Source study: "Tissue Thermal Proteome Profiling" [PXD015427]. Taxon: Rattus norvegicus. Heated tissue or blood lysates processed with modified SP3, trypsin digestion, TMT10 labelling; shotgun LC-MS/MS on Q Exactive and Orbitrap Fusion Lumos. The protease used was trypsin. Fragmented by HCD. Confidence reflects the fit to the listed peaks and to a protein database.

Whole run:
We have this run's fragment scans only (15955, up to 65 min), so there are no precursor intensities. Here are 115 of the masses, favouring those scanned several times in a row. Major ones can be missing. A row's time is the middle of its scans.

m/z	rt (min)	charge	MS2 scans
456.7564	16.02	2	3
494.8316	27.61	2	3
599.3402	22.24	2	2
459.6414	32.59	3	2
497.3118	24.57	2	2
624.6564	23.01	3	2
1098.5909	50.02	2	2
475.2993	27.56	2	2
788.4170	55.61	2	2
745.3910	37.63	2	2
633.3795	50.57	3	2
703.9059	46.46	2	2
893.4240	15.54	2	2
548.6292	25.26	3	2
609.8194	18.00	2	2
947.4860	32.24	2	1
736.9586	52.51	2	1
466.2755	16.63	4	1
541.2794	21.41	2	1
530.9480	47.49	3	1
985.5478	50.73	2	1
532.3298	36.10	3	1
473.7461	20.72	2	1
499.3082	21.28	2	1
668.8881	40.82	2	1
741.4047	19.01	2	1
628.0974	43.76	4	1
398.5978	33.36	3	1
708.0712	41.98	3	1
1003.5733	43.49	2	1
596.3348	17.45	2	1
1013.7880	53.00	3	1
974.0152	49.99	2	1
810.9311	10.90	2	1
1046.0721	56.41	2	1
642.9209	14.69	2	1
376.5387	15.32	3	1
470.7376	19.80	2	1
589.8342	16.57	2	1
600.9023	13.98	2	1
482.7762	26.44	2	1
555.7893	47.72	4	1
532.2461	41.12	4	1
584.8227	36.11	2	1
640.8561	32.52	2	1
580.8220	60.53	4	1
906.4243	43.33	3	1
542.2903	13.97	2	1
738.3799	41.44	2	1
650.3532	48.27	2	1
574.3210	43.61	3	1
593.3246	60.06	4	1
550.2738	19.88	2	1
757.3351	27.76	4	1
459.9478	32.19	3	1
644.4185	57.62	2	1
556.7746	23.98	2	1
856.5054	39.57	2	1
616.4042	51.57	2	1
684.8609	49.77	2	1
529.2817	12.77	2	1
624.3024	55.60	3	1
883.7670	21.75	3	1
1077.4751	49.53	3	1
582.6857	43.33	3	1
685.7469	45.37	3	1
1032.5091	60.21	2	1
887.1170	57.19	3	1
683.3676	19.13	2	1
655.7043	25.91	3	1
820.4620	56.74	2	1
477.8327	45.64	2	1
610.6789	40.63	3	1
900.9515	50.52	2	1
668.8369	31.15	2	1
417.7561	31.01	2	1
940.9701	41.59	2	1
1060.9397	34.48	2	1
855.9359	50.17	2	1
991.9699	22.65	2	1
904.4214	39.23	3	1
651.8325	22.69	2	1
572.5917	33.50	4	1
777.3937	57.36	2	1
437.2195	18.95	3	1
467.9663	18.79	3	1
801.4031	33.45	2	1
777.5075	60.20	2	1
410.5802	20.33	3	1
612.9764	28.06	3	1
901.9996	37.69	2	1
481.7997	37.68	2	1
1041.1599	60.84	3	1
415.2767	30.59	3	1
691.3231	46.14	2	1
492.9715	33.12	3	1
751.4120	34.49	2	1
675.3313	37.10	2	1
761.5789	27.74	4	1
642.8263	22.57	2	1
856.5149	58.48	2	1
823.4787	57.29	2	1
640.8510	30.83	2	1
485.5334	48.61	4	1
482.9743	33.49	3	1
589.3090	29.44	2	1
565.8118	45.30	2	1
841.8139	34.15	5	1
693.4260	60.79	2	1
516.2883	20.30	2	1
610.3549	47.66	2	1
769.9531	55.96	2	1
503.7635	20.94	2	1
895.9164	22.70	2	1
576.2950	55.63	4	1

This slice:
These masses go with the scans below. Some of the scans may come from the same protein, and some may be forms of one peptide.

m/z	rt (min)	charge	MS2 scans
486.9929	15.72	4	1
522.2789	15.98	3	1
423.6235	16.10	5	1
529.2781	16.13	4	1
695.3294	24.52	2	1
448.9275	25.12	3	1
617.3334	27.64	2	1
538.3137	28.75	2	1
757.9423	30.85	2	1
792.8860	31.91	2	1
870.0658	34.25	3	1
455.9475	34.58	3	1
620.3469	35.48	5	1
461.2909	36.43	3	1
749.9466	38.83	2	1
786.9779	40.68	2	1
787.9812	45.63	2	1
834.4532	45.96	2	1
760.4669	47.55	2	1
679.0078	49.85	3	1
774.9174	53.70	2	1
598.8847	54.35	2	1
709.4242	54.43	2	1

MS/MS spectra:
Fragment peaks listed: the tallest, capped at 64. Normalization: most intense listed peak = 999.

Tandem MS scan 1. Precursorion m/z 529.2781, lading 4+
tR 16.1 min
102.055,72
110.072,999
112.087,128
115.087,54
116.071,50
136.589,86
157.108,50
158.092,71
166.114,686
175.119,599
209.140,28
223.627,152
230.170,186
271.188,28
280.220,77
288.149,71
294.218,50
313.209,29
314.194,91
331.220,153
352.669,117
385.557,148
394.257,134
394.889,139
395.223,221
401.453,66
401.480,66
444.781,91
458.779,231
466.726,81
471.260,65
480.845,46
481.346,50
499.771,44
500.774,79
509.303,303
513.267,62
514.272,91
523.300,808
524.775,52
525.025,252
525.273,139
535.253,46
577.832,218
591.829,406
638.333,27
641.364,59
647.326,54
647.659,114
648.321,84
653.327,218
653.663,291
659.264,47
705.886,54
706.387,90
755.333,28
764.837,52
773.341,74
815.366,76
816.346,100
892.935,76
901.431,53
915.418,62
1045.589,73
Possible peptides:
1. (tmt)-K(tmt)AEEEHVEEEDRR (confidence 99%)
Fragment assignments: 102.055 immonium E, 110.072 immonium H, 112.087 immonium R-NH3, 157.108 y1-H2O, 158.092 y1-NH3, 166.114 y2++, 175.119 y1, 223.627 y3++, 230.170 cleaved tag, 288.149 y4++, 294.218 b1++, 313.209 y2-H2O, 314.194 y2-NH3, 331.220 y2, 352.669 y5++, 394.257 b3++, 394.889 b6+++, 458.779 b4++, 466.726 y7++, 523.300 b5++, 524.775 parent-H2O++++, 525.025 parent-NH3++++, 525.273 parent-NH3++++ isotope, 535.253 y8++, 591.829 b6++, 641.364 b7++, 647.326 b12+++, 647.659 b12+++ isotope, 705.886 b8++, 706.387 b8++ isotope, 755.333 y12-H2O++, 815.366 y6-H2O, 816.346 y6-NH3, 915.418 y7-NH3, 1045.589 b5

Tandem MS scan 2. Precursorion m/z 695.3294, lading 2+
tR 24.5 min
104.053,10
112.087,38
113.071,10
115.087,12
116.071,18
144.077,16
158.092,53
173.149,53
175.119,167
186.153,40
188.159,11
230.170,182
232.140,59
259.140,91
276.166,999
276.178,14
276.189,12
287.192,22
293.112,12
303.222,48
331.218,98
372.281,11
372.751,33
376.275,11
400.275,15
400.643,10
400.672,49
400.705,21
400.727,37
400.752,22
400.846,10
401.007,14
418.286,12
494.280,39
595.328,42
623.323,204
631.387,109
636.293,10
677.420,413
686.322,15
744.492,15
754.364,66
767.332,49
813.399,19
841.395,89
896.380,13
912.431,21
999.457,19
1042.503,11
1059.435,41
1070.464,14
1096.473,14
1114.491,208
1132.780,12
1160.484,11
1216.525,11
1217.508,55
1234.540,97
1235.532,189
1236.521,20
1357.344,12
Possible peptides:
1. (tmt)-TYEMSASDTR (confidence 99%)
Fragment assignments: 104.053 immonium M, 112.087 immonium R-NH3, 158.092 y1-NH3, 175.119 y1, 230.170 cleaved tag, 259.140 y2-NH3, 276.166 y2, 293.112 int. YE, 303.222 a1, 331.218 b1, 494.280 b2, 595.328 a3, 623.323 b3, 636.293 y6, 686.322 parent-H2O++, 754.364 b4, 767.332 y7, 813.399 a5, 841.395 b5, 896.380 y8, 912.431 b6, 999.457 b7, 1059.435 y9, 1096.473 b8-H2O, 1114.491 b8

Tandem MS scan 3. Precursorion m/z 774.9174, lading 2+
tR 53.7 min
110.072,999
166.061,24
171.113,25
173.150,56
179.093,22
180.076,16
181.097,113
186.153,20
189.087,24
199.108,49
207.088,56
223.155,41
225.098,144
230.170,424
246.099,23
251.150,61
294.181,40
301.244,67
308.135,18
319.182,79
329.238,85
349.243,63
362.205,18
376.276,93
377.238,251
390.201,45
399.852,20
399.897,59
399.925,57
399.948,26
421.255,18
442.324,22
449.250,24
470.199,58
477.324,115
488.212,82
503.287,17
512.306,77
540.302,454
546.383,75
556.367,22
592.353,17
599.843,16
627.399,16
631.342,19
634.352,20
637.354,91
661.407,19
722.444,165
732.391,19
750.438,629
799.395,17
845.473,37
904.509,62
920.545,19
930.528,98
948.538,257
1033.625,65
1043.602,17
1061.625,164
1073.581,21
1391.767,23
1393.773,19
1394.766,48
Possible peptides:
1. (tmt)-FYPIPTLHSTGS (confidence 99%)
Fragment assignments: 110.072 immonium H, 171.113 int. PT-CO, 181.097 int. PT-H2O, 189.087 int. ST, 199.108 int. PT, 207.088 int. HS-H2O, 223.155 int. LH-CO, 225.098 int. HS, 230.170 cleaved tag, 251.150 int. LH, 349.243 a1, 377.238 b1, 449.250 int. PTLH, 470.199 y5-H2O, 488.212 y5, 512.306 a2, 540.302 b2, 599.843 b8++, 634.352 b9-H2O++, 637.354 b3, 722.444 a4, 750.438 b4, 799.395 y8, 920.545 a6, 930.528 b6-H2O, 948.538 b6, 1033.625 a7, 1061.625 b7

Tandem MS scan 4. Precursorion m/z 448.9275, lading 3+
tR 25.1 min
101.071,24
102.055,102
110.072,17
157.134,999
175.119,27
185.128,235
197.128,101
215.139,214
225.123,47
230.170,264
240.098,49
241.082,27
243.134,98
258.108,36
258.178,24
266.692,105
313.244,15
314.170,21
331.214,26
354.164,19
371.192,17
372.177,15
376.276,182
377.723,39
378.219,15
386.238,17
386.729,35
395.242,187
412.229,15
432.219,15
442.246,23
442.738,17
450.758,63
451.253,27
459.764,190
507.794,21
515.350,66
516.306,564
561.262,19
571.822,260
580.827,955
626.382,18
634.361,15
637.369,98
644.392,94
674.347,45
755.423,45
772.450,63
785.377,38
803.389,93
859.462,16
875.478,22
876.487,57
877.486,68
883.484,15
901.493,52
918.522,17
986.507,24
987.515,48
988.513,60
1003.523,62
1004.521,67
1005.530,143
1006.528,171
Possible peptides: unassigned

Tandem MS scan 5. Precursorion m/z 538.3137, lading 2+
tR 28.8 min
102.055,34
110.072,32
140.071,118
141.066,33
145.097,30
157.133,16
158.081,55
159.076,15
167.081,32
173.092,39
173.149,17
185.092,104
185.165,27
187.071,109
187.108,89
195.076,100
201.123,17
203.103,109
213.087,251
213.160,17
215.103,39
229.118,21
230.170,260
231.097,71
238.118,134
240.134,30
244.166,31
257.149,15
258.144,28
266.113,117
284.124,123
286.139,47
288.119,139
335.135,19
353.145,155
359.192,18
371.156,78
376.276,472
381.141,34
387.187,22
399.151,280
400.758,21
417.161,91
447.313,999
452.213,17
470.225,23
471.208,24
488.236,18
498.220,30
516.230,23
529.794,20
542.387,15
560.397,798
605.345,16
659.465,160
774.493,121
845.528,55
Possible peptides:
1. ETADVIAK(tmt) (confidence 99%)
Fragment assignments: 102.055 a1, 145.097 int. TA-CO, 159.076 int. AD-CO, 173.092 int. TA, 185.165 int. VI-CO, 187.071 int. AD, 187.108 int. DV-CO, 203.103 a2, 213.087 b2-H2O, 213.160 int. VI, 215.103 int. DV, 230.170 cleaved tag, 231.097 b2, 284.124 b3-H2O, 286.139 int. ADV, 288.119 int. TAD, 376.276 y1, 387.187 int. TADV, 399.151 b4-H2O, 417.161 b4, 447.313 y2, 488.236 a5, 498.220 b5-H2O, 516.230 b5, 542.387 y3-H2O, 560.397 y3, 659.465 y4, 774.493 y5, 845.528 y6

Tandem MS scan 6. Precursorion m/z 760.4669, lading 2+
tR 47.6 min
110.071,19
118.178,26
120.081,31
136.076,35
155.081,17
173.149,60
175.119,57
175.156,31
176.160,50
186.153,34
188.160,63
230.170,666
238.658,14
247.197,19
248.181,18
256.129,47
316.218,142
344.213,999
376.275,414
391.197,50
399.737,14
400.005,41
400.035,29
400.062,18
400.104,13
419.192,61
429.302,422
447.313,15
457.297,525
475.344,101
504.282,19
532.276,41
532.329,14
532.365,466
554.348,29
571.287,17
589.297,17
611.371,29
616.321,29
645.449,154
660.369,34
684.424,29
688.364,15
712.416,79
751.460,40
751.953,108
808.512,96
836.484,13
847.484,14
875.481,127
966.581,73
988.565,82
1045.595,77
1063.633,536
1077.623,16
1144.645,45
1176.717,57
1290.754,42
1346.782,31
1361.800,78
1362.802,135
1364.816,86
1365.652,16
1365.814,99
Possible peptides:
1. (tmt)-NLPGTYIGVK(tmt) (confidence 99%)
Fragment assignments: 136.076 immonium Y, 155.081 int. PG, 230.170 cleaved tag, 256.129 int. PGT, 316.218 a1, 344.213 b1, 376.275 y1, 419.192 int. PGTY, 429.302 a2, 457.297 b2, 475.344 y2, 532.276 int. PGTYI, 532.365 y3, 554.348 b3, 589.297 int. PGTYIG, 611.371 b4, 645.449 y4, 684.424 a5, 712.416 b5, 751.460 parent-H2O++, 751.953 parent-NH3++, 808.512 y5, 847.484 a6, 875.481 b6, 966.581 y7, 988.565 b7, 1045.595 b8, 1063.633 y8, 1144.645 b9, 1176.717 y9

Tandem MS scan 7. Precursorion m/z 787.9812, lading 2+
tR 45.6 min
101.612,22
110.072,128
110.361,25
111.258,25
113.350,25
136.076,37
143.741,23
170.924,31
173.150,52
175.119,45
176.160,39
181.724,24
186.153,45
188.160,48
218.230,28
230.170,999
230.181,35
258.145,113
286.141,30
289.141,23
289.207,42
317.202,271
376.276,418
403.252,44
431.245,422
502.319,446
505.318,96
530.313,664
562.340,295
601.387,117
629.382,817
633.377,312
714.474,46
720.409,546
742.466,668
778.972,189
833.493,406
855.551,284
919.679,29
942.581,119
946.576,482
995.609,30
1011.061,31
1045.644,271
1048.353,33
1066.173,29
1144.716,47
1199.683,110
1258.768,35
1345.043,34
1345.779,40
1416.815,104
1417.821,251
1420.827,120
Possible peptides:
1. (tmt)-SNVVLLSAGEK(tmt) (confidence 99%)
Fragment assignments: 230.170 cleaved tag, 289.207 a1, 317.202 b1, 376.276 y1, 403.252 a2, 431.245 b2, 502.319 a3, 505.318 y2, 530.313 b3, 562.340 y3, 601.387 a4, 629.382 b4, 633.377 y4, 714.474 a5, 720.409 y5, 742.466 b5, 778.972 parent-H2O++, 833.493 y6, 855.551 b6, 942.581 b7, 946.576 y7, 995.609 b8-H2O, 1045.644 y8, 1144.716 y9, 1199.683 b10, 1258.768 y10

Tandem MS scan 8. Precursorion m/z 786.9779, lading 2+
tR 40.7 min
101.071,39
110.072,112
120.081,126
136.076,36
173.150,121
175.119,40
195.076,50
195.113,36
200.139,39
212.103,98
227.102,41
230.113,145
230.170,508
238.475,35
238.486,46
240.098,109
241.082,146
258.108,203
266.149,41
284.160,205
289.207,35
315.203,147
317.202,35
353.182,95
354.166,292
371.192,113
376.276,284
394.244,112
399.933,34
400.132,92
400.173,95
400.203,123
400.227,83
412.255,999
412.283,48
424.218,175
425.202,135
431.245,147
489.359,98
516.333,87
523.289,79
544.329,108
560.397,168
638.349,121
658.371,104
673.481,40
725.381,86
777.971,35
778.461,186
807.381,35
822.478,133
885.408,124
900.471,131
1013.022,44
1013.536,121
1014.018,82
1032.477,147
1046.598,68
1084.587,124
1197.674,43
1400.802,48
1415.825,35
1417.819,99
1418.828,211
Possible peptides:
1. (tmt)-SNLNQNLALK(tmt) (confidence 99%)
Fragment assignments: 101.071 immonium Q, 230.170 cleaved tag, 289.207 a1, 317.202 b1, 376.276 y1, 412.255 int. NLAL, 431.245 b2, 489.359 y2, 516.333 a3, 544.329 b3, 560.397 y3, 658.371 b4, 673.481 y4, 777.971 parent-H2O++, 778.461 parent-NH3++, 900.471 b6, 1084.587 b8, 1197.674 b9

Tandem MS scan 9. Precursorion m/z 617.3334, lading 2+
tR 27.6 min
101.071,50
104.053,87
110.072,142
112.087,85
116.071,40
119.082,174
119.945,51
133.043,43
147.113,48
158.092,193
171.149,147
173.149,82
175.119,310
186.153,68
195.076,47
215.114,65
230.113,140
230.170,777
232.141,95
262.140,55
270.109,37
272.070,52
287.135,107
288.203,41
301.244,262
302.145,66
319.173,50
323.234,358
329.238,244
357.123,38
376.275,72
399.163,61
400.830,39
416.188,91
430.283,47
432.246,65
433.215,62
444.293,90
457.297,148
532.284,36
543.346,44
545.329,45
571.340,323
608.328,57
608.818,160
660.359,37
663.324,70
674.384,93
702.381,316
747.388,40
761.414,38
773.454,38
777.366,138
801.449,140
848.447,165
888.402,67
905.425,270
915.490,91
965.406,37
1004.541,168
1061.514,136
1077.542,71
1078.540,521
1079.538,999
Possible peptides:
1. (tmt)-VQNMVNSGR (confidence 99%)
Fragment assignments: 101.071 immonium Q, 104.053 immonium M, 112.087 immonium R-NH3, 158.092 y1-NH3, 175.119 y1, 215.114 y2-NH3, 230.170 cleaved tag, 232.141 y2, 301.244 a1, 302.145 y3-NH3, 319.173 y3, 329.238 b1, 416.188 y4-NH3, 433.215 y4, 457.297 b2, 532.284 y5, 543.346 a3, 571.340 b3, 608.328 parent-H2O++, 608.818 parent-NH3++, 663.324 y6, 674.384 a4, 702.381 b4, 773.454 a5, 777.366 y7, 801.449 b5, 888.402 y8-NH3, 905.425 y8, 915.490 b6

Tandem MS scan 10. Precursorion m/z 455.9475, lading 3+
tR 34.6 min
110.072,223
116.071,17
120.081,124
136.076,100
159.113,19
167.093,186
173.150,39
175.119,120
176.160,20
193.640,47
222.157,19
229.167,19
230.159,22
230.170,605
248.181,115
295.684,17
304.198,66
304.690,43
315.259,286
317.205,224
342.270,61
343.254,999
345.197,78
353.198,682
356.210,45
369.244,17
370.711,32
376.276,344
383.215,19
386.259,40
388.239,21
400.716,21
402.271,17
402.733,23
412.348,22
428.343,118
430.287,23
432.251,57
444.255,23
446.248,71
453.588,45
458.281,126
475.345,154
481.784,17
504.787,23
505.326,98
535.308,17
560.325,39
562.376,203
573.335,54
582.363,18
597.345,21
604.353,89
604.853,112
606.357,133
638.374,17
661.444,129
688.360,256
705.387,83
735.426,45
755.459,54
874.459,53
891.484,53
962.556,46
Possible peptides:
1. (tmt)-RFGDVSVK(tmt) (confidence 99%)
Fragment assignments: 120.081 immonium F, 193.640 b1++, 230.170 cleaved tag, 295.684 b3++, 353.198 b4++, 376.276 y1, 402.733 b5++, 446.248 b6++, 475.345 y2, 481.784 y7-H2O++, 562.376 y3, 573.335 b3-NH3, 661.444 y4, 688.360 b4-NH3, 705.387 b4, 874.459 b6-NH3, 891.484 b6, 962.556 y7-H2O

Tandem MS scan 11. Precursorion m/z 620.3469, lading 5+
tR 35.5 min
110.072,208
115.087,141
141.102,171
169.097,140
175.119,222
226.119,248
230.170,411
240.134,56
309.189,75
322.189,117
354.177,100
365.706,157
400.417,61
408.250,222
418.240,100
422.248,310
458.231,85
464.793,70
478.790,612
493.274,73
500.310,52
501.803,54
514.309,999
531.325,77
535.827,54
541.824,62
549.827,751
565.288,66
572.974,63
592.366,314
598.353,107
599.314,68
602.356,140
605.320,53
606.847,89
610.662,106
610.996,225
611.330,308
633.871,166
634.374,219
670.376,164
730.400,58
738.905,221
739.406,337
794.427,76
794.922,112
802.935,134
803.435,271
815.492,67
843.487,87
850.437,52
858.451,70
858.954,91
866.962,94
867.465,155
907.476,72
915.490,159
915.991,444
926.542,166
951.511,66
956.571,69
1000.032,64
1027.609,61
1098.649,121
Possible peptides:
1. (tmt)-RGAESILAAPAPQQHQERPGAVAIGSVR selected as M+2 (confidence 98%)
Fragment assignments: 110.072 immonium H, 141.102 int. AP-CO, 169.097 int. AP, 175.119 y1, 226.119 int. PQ, 230.170 cleaved tag, 240.134 int. AAP, 322.189 b4++, 354.177 int. PQQ, 365.706 b5++, 418.240 y4, 422.248 b6++, 478.790 b7++, 514.309 b8++, 531.325 y5, 541.824 y11++, 549.827 b9++, 598.353 b10++, 602.356 y6, 610.662 y17+++, 610.996 y17+++ isotope, 611.330 y17+++ 2nd isotope, 633.871 b11++, 634.374 b11++ isotope, 670.376 y13++, 730.400 b5, 738.905 y14++, 739.406 y14++ isotope, 794.427 y15-NH3++, 794.922 y15-NH3++ isotope, 802.935 y15++, 803.435 y15++ isotope, 815.492 a6, 843.487 b6, 858.451 y16-NH3++, 858.954 y16-NH3++ isotope, 866.962 y16++, 867.465 y16++ isotope, 915.490 y17++, 915.991 y17++ isotope, 926.542 y10, 956.571 b7, 1027.609 b8, 1098.649 b9

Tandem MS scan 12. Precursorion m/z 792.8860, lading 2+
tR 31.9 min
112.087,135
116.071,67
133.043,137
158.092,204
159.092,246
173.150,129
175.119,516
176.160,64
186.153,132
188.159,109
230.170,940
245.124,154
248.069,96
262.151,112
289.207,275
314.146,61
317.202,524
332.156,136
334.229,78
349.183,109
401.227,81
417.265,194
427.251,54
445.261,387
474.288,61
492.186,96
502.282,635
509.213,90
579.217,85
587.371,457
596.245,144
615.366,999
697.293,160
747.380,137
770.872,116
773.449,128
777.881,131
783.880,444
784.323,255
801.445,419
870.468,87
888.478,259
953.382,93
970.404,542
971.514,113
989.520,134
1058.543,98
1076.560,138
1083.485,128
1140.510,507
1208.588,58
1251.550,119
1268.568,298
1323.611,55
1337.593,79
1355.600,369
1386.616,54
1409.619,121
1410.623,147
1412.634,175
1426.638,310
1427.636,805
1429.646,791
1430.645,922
Possible peptides:
1. (tmt)-SQGIWSTSC(cam)SSR (confidence 99%)
Fragment assignments: 112.087 immonium R-NH3, 133.043 immonium C(cam), 158.092 y1-NH3, 159.092 immonium W, 175.119 y1, 230.170 cleaved tag, 245.124 y2-NH3, 248.069 int. SC(cam), 262.151 y2, 289.207 a1, 317.202 b1, 332.156 y3-NH3, 349.183 y3, 417.265 a2, 427.251 b2-H2O, 445.261 b2, 474.288 a3, 492.186 y4-NH3, 502.282 b3, 509.213 y4, 579.217 y5-NH3, 587.371 a4, 596.245 y5, 615.366 b4, 697.293 y6, 773.449 a5, 783.880 parent-H2O++, 784.323 y7, 801.445 b5, 870.468 b6-H2O, 888.478 b6, 953.382 y8-NH3, 970.404 y8, 971.514 b7-H2O, 989.520 b7, 1058.543 b8-H2O, 1076.560 b8, 1083.485 y9, 1140.510 y10, 1251.550 y11-NH3, 1268.568 y11, 1323.611 b10

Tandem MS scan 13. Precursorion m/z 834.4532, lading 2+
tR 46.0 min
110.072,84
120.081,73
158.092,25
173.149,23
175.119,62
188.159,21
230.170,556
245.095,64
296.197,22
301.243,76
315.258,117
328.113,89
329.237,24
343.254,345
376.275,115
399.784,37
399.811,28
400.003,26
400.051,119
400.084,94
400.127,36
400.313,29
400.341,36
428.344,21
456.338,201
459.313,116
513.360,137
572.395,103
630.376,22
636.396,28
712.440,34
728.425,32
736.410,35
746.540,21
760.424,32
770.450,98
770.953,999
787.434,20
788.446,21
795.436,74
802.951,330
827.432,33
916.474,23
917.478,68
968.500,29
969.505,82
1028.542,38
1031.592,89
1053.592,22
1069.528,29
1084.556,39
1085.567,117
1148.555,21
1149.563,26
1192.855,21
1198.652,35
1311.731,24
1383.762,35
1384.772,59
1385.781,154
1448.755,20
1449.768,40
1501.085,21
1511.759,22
Possible peptides:
1. (tmt)-LLGPC(cam)M(ox)DIM(ox)K(tmt) (confidence 99%)
Fragment assignments: 230.170 cleaved tag, 315.258 a1, 343.254 b1, 376.275 y1, 428.344 a2, 456.338 b2, 459.313 y2-CH4SO, 513.360 b3, 572.395 y3-CH4SO, 636.396 y3, 770.450 b5, 917.478 b6

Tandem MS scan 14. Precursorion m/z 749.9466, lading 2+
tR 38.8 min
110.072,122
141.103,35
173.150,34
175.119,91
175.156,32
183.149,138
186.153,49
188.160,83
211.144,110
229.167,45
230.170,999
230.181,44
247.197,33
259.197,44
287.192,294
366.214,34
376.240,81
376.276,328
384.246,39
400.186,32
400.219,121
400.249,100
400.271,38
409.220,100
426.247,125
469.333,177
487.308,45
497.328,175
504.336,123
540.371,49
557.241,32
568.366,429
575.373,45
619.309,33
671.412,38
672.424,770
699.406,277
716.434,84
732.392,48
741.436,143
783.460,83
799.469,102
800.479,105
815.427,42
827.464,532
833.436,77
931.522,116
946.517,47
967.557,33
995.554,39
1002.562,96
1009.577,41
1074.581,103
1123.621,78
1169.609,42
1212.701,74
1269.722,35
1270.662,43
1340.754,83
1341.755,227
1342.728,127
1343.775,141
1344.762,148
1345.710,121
Possible peptides:
1. (tmt)-GPLAMQPAQK(tmt) (confidence 99%)
Fragment assignments: 183.149 int. PL-CO, 211.144 int. PL, 230.170 cleaved tag, 259.197 a1, 287.192 b1, 376.276 y1, 384.246 b2, 469.333 a3, 487.308 y2-NH3, 497.328 b3, 504.336 y2, 540.371 a4, 568.366 b4, 575.373 y3, 671.412 a5, 672.424 y4, 699.406 b5, 741.436 parent-NH3++, 783.460 y5-NH3, 799.469 a6, 800.479 y5, 827.464 b6, 931.522 y6, 967.557 a8, 995.554 b8, 1002.562 y7, 1123.621 b9, 1212.701 y9

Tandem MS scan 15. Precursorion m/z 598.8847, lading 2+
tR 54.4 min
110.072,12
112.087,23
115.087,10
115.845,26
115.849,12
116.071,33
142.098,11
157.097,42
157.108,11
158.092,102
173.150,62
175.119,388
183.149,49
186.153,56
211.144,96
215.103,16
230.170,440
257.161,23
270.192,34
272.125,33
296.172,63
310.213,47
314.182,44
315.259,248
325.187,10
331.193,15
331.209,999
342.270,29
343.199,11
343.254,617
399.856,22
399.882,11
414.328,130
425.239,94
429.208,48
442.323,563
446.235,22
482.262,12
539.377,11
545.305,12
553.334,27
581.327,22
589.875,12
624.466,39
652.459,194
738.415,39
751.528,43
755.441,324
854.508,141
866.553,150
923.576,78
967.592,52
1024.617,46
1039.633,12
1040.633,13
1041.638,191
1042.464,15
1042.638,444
Possible peptides:
1. (tmt)-LVPLVN(deam)GVR (confidence 99%)
Fragment assignments: 112.087 immonium R-NH3, 157.097 int. GV, 157.108 y1-H2O, 158.092 y1-NH3, 175.119 y1, 183.149 int. PL-CO, 211.144 int. PL, 215.103 int. VN(deam), 230.170 cleaved tag, 257.161 y2-NH3, 272.125 int. VN(deam)G, 310.213 int. VPL, 314.182 y3-NH3, 315.259 a1, 331.209 y3, 343.254 b1, 414.328 a2, 425.239 int. PLVN(deam), 429.208 y4-NH3, 442.323 b2, 446.235 y4, 482.262 int. PLVN(deam)G, 539.377 b3, 545.305 y5, 581.327 int. PLVN(deam)GV, 589.875 parent-H2O++, 624.466 a4, 652.459 b4, 738.415 y7-NH3, 751.528 b5, 755.441 y7, 854.508 y8, 866.553 b6, 923.576 b7

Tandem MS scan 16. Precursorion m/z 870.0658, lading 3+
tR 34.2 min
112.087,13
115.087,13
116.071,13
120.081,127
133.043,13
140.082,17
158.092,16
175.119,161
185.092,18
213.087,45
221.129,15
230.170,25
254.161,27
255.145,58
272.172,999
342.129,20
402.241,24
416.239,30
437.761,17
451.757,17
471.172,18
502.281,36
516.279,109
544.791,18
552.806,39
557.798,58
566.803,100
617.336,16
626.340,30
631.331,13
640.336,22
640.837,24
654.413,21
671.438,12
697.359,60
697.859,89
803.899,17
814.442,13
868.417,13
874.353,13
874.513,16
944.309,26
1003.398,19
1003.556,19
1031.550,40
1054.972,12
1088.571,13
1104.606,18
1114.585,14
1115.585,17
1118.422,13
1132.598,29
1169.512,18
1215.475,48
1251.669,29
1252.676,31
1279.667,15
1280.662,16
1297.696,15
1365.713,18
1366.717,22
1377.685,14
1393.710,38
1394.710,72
Possible peptides:
1. (tmt)-RVSVC(cam)AETFNPDEEEDNDPR (confidence 99%)
Fragment assignments: 112.087 immonium R-NH3, 120.081 immonium F, 133.043 immonium C(cam), 158.092 y1-NH3, 175.119 y1, 185.092 int. PD-CO, 213.087 int. PD, 230.170 cleaved tag, 254.161 y2-H2O, 255.145 y2-NH3, 272.172 y2, 342.129 int. PDE, 416.239 b5++, 451.757 b6++, 471.172 int. PDEE, 516.279 b7++, 557.798 b8-H2O++, 566.803 b8++, 631.331 b9-H2O++, 640.336 b9++, 640.837 b9++ isotope, 654.413 b4-NH3, 671.438 b4, 697.359 b10++, 697.859 b10++ isotope, 814.442 b5-NH3, 874.353 y7, 1003.398 y8, 1003.556 a7, 1031.550 b7, 1104.606 a8, 1114.585 b8-H2O, 1115.585 b8-H2O isotope, 1118.422 y9, 1132.598 b8, 1215.475 y10, 1251.669 a9, 1252.676 a9 isotope, 1279.667 b9, 1280.662 b9 isotope, 1365.713 a10, 1366.717 a10 isotope, 1393.710 b10

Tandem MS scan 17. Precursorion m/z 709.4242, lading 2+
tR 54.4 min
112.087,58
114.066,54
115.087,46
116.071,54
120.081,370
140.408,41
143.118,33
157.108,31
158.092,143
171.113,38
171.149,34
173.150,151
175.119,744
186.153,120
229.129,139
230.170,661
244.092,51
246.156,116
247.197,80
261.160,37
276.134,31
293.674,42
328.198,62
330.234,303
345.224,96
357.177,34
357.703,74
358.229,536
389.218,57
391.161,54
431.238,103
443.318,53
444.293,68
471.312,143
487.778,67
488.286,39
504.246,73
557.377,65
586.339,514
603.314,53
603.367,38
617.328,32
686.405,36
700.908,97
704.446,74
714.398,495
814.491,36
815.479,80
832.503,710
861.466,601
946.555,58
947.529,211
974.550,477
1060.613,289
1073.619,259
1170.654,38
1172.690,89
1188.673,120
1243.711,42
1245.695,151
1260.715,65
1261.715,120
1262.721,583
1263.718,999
Possible peptides:
1. (tmt)-QIDQFLVVAR (confidence 99%)
Fragment assignments: 112.087 immonium R-NH3, 120.081 immonium F, 143.118 int. VA-CO, 157.108 y1-H2O, 158.092 y1-NH3, 171.113 int. VA, 175.119 y1, 229.129 y2-NH3, 230.170 cleaved tag, 244.092 int. DQ, 246.156 y2, 261.160 int. FL, 276.134 int. QF, 328.198 y3-NH3, 330.234 a1, 345.224 y3, 357.177 int. IDQ, 358.229 b1, 389.218 int. QFL, 391.161 int. DQF, 443.318 a2, 444.293 y4, 471.312 b2, 488.286 int. QFLV, 504.246 int. IDQF, 557.377 y5, 586.339 b3, 686.405 a4, 700.908 parent-NH3++, 704.446 y6, 714.398 b4, 815.479 y7-NH3, 832.503 y7, 861.466 b5, 946.555 a6, 947.529 y8, 974.550 b6, 1060.613 y9, 1073.619 b7, 1172.690 b8

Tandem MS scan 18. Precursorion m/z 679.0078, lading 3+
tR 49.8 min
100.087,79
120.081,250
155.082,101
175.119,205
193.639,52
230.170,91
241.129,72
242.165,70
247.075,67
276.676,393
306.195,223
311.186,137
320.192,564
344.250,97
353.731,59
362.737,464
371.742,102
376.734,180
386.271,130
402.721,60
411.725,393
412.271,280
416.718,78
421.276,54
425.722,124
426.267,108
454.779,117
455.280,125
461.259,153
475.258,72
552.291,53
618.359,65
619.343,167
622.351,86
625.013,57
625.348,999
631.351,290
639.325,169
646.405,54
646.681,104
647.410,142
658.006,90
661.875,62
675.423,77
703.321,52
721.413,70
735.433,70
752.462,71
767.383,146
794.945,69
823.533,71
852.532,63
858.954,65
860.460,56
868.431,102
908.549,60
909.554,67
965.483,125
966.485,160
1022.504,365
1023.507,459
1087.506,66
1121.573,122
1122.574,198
Possible peptides:
1. (tmt)-RPS(ph)SLVGPTQSFFM(ox)R (confidence 90%)
2. (tmt)-RPSS(ph)LVGPTQSFFM(ox)R (confidence 10%)
The peaks do not settle the modification site.
Fragment assignments (first sequence): 120.081 immonium F, 175.119 y1, 193.639 b1++, 230.170 cleaved tag, 242.165 b2++, 276.676 b3-H3PO4++, 320.192 b4-H3PO4++, 376.734 b5-H3PO4++, 386.271 b1, 416.718 b5-H2O++, 425.722 b5++, 426.267 b6-H3PO4++, 454.779 b7-H3PO4++, 455.280 b7-H3PO4++ isotope, 475.258 b6++, 552.291 b8++, 639.325 y5-CH4SO, 703.321 y5, 752.462 b5-H3PO4, 767.383 y6-CH4SO, 868.431 y7-CH4SO, 908.549 b7-H3PO4, 909.554 b7-H3PO4 isotope, 965.483 y8-CH4SO, 1022.504 y9-CH4SO, 1023.507 y9-CH4SO isotope, 1121.573 y10-CH4SO

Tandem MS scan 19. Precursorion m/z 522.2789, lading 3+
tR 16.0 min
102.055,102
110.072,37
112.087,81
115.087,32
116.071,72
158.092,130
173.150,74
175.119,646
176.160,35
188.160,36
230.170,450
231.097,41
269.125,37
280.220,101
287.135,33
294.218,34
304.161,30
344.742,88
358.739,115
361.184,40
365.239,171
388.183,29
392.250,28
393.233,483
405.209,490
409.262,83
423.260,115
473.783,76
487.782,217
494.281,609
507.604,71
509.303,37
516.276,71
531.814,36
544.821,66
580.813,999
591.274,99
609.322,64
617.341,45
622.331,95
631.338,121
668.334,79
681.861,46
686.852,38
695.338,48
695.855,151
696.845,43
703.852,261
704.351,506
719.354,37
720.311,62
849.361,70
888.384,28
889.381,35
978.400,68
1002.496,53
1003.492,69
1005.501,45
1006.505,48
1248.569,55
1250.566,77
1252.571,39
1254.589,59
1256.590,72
Possible peptides:
1. (tmt)-K(tmt)EEEADTER (confidence 99%)
Fragment assignments: 102.055 immonium E, 112.087 immonium R-NH3, 158.092 y1-NH3, 175.119 y1, 230.170 cleaved tag, 231.097 int. TE, 287.135 y2-NH3, 294.218 b1++, 304.161 y2, 358.739 b2++, 388.183 y3-NH3, 405.209 y3, 423.260 b3++, 487.782 b4++, 516.276 parent-H2O+++, 580.813 b6++, 591.274 y5, 622.331 b7-H2O++, 631.338 b7++, 686.852 b8-H2O++, 695.855 b8++, 720.311 y6, 849.361 y7, 978.400 y8

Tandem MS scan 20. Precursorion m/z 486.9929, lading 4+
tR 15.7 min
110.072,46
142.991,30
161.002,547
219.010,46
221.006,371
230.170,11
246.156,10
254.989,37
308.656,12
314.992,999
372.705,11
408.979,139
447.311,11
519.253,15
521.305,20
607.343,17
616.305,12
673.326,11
Possible peptides:
1. (tmt)-GPHHLDNSSPGPGSEAR selected as M+1 (confidence 75%)
2. (tmt)-GPHHLDN(deam)SSPGPGSEAR (confidence 5%)
Either deamidation, or the instrument picked a heavier isotope.
Fragment assignments (first sequence): 110.072 immonium H, 230.170 cleaved tag, 246.156 y2, 308.656 y6++, 519.253 y5, 521.305 b3, 616.305 y6, 673.326 y7

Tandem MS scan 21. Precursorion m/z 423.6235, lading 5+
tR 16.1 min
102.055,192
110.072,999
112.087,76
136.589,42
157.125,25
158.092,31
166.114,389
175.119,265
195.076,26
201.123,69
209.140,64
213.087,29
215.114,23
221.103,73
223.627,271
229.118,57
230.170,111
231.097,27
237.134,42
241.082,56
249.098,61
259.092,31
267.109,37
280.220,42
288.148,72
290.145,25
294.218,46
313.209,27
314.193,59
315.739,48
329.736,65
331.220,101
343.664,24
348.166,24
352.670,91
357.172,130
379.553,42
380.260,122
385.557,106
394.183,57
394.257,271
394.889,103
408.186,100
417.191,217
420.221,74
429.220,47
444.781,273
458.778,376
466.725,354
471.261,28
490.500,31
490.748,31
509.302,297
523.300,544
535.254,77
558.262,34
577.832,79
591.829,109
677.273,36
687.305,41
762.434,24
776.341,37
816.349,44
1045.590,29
The same neutral mass as scan 1, in a different charge state and at about the same time. Shared peaks include that scan's y1, y2, y2++, y3++, y4++, y5++, y7++ and y8++.
Possible peptides:
1. (tmt)-K(tmt)AEEEHVEEEDRR (confidence 99%)
Fragment assignments: 102.055 immonium E, 110.072 immonium H, 112.087 immonium R-NH3, 158.092 y1-NH3, 166.114 y2++, 175.119 y1, 201.123 int. VE-CO, 209.140 int. HV-CO, 215.114 y3-NH3++, 223.627 y3++, 229.118 int. VE, 230.170 cleaved tag, 231.097 int. EE-CO, 237.134 int. HV, 241.082 int. EE-H2O, 249.098 int. EH-H2O, 259.092 int. EE, 267.109 int. EH, 288.148 y4++, 294.218 b1++, 313.209 y2-H2O, 314.193 y2-NH3, 329.736 b2++, 331.220 y2, 343.664 y5-H2O++, 352.670 y5++, 357.172 y8+++, 394.257 b3++, 394.889 b6+++, 408.186 y6-H2O++, 417.191 y6++, 420.221 parent-NH3^5, 429.220 y3-NH3, 458.778 b4++, 466.725 y7++, 523.300 b5++, 535.254 y8++, 558.262 y4-NH3, 591.829 b6++, 687.305 y5-NH3, 816.349 y6-NH3, 1045.590 b5

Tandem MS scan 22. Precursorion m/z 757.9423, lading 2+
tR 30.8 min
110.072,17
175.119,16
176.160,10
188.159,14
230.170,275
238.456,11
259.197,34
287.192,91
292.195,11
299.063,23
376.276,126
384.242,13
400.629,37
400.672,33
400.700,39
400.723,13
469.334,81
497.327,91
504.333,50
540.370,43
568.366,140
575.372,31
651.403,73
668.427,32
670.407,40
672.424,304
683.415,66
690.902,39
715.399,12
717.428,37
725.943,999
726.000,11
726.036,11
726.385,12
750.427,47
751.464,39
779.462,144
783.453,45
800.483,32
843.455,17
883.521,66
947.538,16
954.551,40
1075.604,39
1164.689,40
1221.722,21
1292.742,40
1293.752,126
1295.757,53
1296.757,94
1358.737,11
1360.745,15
Against scan 14, the neutral mass is about 15.99 Da heavier. The peaks in common include that scan's b2, b3, b4, y1, y2, y3, y4 and y5. Shifted by that mass: that scan's b5 to 715.399, b6 to 843.455.
Possible peptides:
1. (tmt)-GPLAM(ox)QPAQK(tmt) (confidence 99%)
Fragment assignments: 230.170 cleaved tag, 259.197 a1, 287.192 b1, 376.276 y1, 384.242 b2, 469.334 a3, 497.327 b3, 504.333 y2, 540.370 a4, 568.366 b4, 575.372 y3, 651.403 b5-CH4SO, 672.424 y4, 715.399 b5, 725.943 parent-CH4SO++, 779.462 b6-CH4SO, 783.453 y5-NH3, 800.483 y5, 843.455 b6, 883.521 y6-CH4SO, 954.551 y7-CH4SO, 1075.604 b9-CH4SO, 1164.689 y9-CH4SO

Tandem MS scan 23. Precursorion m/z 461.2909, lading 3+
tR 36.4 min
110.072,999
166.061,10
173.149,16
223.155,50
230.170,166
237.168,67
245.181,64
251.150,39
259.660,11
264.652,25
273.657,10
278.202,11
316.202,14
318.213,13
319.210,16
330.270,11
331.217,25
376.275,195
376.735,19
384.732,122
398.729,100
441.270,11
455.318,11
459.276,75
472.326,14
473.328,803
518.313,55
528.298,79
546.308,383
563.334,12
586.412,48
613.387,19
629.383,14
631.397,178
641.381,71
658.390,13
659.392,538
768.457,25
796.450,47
Possible peptides:
1. (tmt)-TQSLHLPK(tmt) (confidence 99%)
Fragment assignments: 110.072 immonium H, 223.155 int. LH-CO, 230.170 cleaved tag, 237.168 y2++, 251.150 int. LH, 331.217 b1, 376.275 y1, 398.729 b5++, 441.270 b2-H2O, 455.318 y2-H2O, 459.276 b2, 473.328 y2, 518.313 a3, 528.298 b3-H2O, 546.308 b3, 586.412 y3, 631.397 a4, 641.381 b4-H2O, 659.392 b4, 768.457 a5, 796.450 b5

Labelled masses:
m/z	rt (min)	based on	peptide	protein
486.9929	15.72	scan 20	(tmt)-GPHHLDNSSPGPGSEAR selected as M+1 (uncertain)	Atxn2l, if the peptide is right
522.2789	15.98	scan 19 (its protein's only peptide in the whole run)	(tmt)-K(tmt)EEEADTER	Cnpy4 (rests on one peptide)
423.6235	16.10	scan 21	(tmt)-K(tmt)AEEEHVEEEDRR	Epb41l3
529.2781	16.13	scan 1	(tmt)-K(tmt)AEEEHVEEEDRR	Epb41l3
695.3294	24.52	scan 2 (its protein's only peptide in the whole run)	(tmt)-TYEMSASDTR	Transcription factor IIIA (A6JJP6) (rests on one peptide)
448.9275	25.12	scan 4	unknown	-
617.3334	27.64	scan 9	(tmt)-VQNMVNSGR	Mthfd1l
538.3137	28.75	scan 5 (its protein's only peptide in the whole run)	ETADVIAK(tmt)	Trappc3 (rests on one peptide)
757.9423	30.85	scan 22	(tmt)-GPLAM(ox)QPAQK(tmt)	Ms4a1
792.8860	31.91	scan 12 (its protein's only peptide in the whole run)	(tmt)-SQGIWSTSC(cam)SSR	Itgax (rests on one peptide)
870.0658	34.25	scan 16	(tmt)-RVSVC(cam)AETFNPDEEEDNDPR	Prkar2a
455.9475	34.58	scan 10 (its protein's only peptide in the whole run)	(tmt)-RFGDVSVK(tmt)	Rbm15 (rests on one peptide)
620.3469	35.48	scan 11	(tmt)-RGAESILAAPAPQQHQERPGAVAIGSVR selected as M+2	Atxn2l
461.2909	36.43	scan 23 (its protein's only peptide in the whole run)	(tmt)-TQSLHLPK(tmt)	Thnsl2 (rests on one peptide)
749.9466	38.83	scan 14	(tmt)-GPLAMQPAQK(tmt)	Ms4a1
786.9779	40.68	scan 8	(tmt)-SNLNQNLALK(tmt)	Syne1
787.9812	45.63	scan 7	(tmt)-SNVVLLSAGEK(tmt)	Ms4a1
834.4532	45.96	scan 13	(tmt)-LLGPC(cam)M(ox)DIM(ox)K(tmt)	Prkar2a
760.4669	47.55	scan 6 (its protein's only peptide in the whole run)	(tmt)-NLPGTYIGVK(tmt)	Il33 (rests on one peptide)
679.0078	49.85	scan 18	(tmt)-RPS(ph)SLVGPTQSFFM(ox)R (site uncertain)	Ms4a1
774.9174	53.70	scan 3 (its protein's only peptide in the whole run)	(tmt)-FYPIPTLHSTGS	Slk (rests on one peptide)
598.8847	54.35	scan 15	(tmt)-LVPLVN(deam)GVR	Mthfd1l
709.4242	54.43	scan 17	(tmt)-QIDQFLVVAR	Mta2

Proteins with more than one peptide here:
- Scans 7, 14, 18 and 22: 3 peptides of Membrane spanning 4-domains A1 (Ms4a1, D4A4Y3). These scans cover residues 19-28, 33-47 and 226-236 of its 298 residues.
- Scans 9 and 15: 2 peptides of Monofunctional C1-tetrahydrofolate synthase, mitochondrial (Mthfd1l, B2GUZ3). These scans cover residues 326-334 and 521-529 of its 977 residues.
- Scans 13 and 16: 2 peptides of cAMP-dependent protein kinase type II-alpha regulatory subunit (Prkar2a, P12368). These scans cover residues 95-114 and 367-376 of its 401 residues.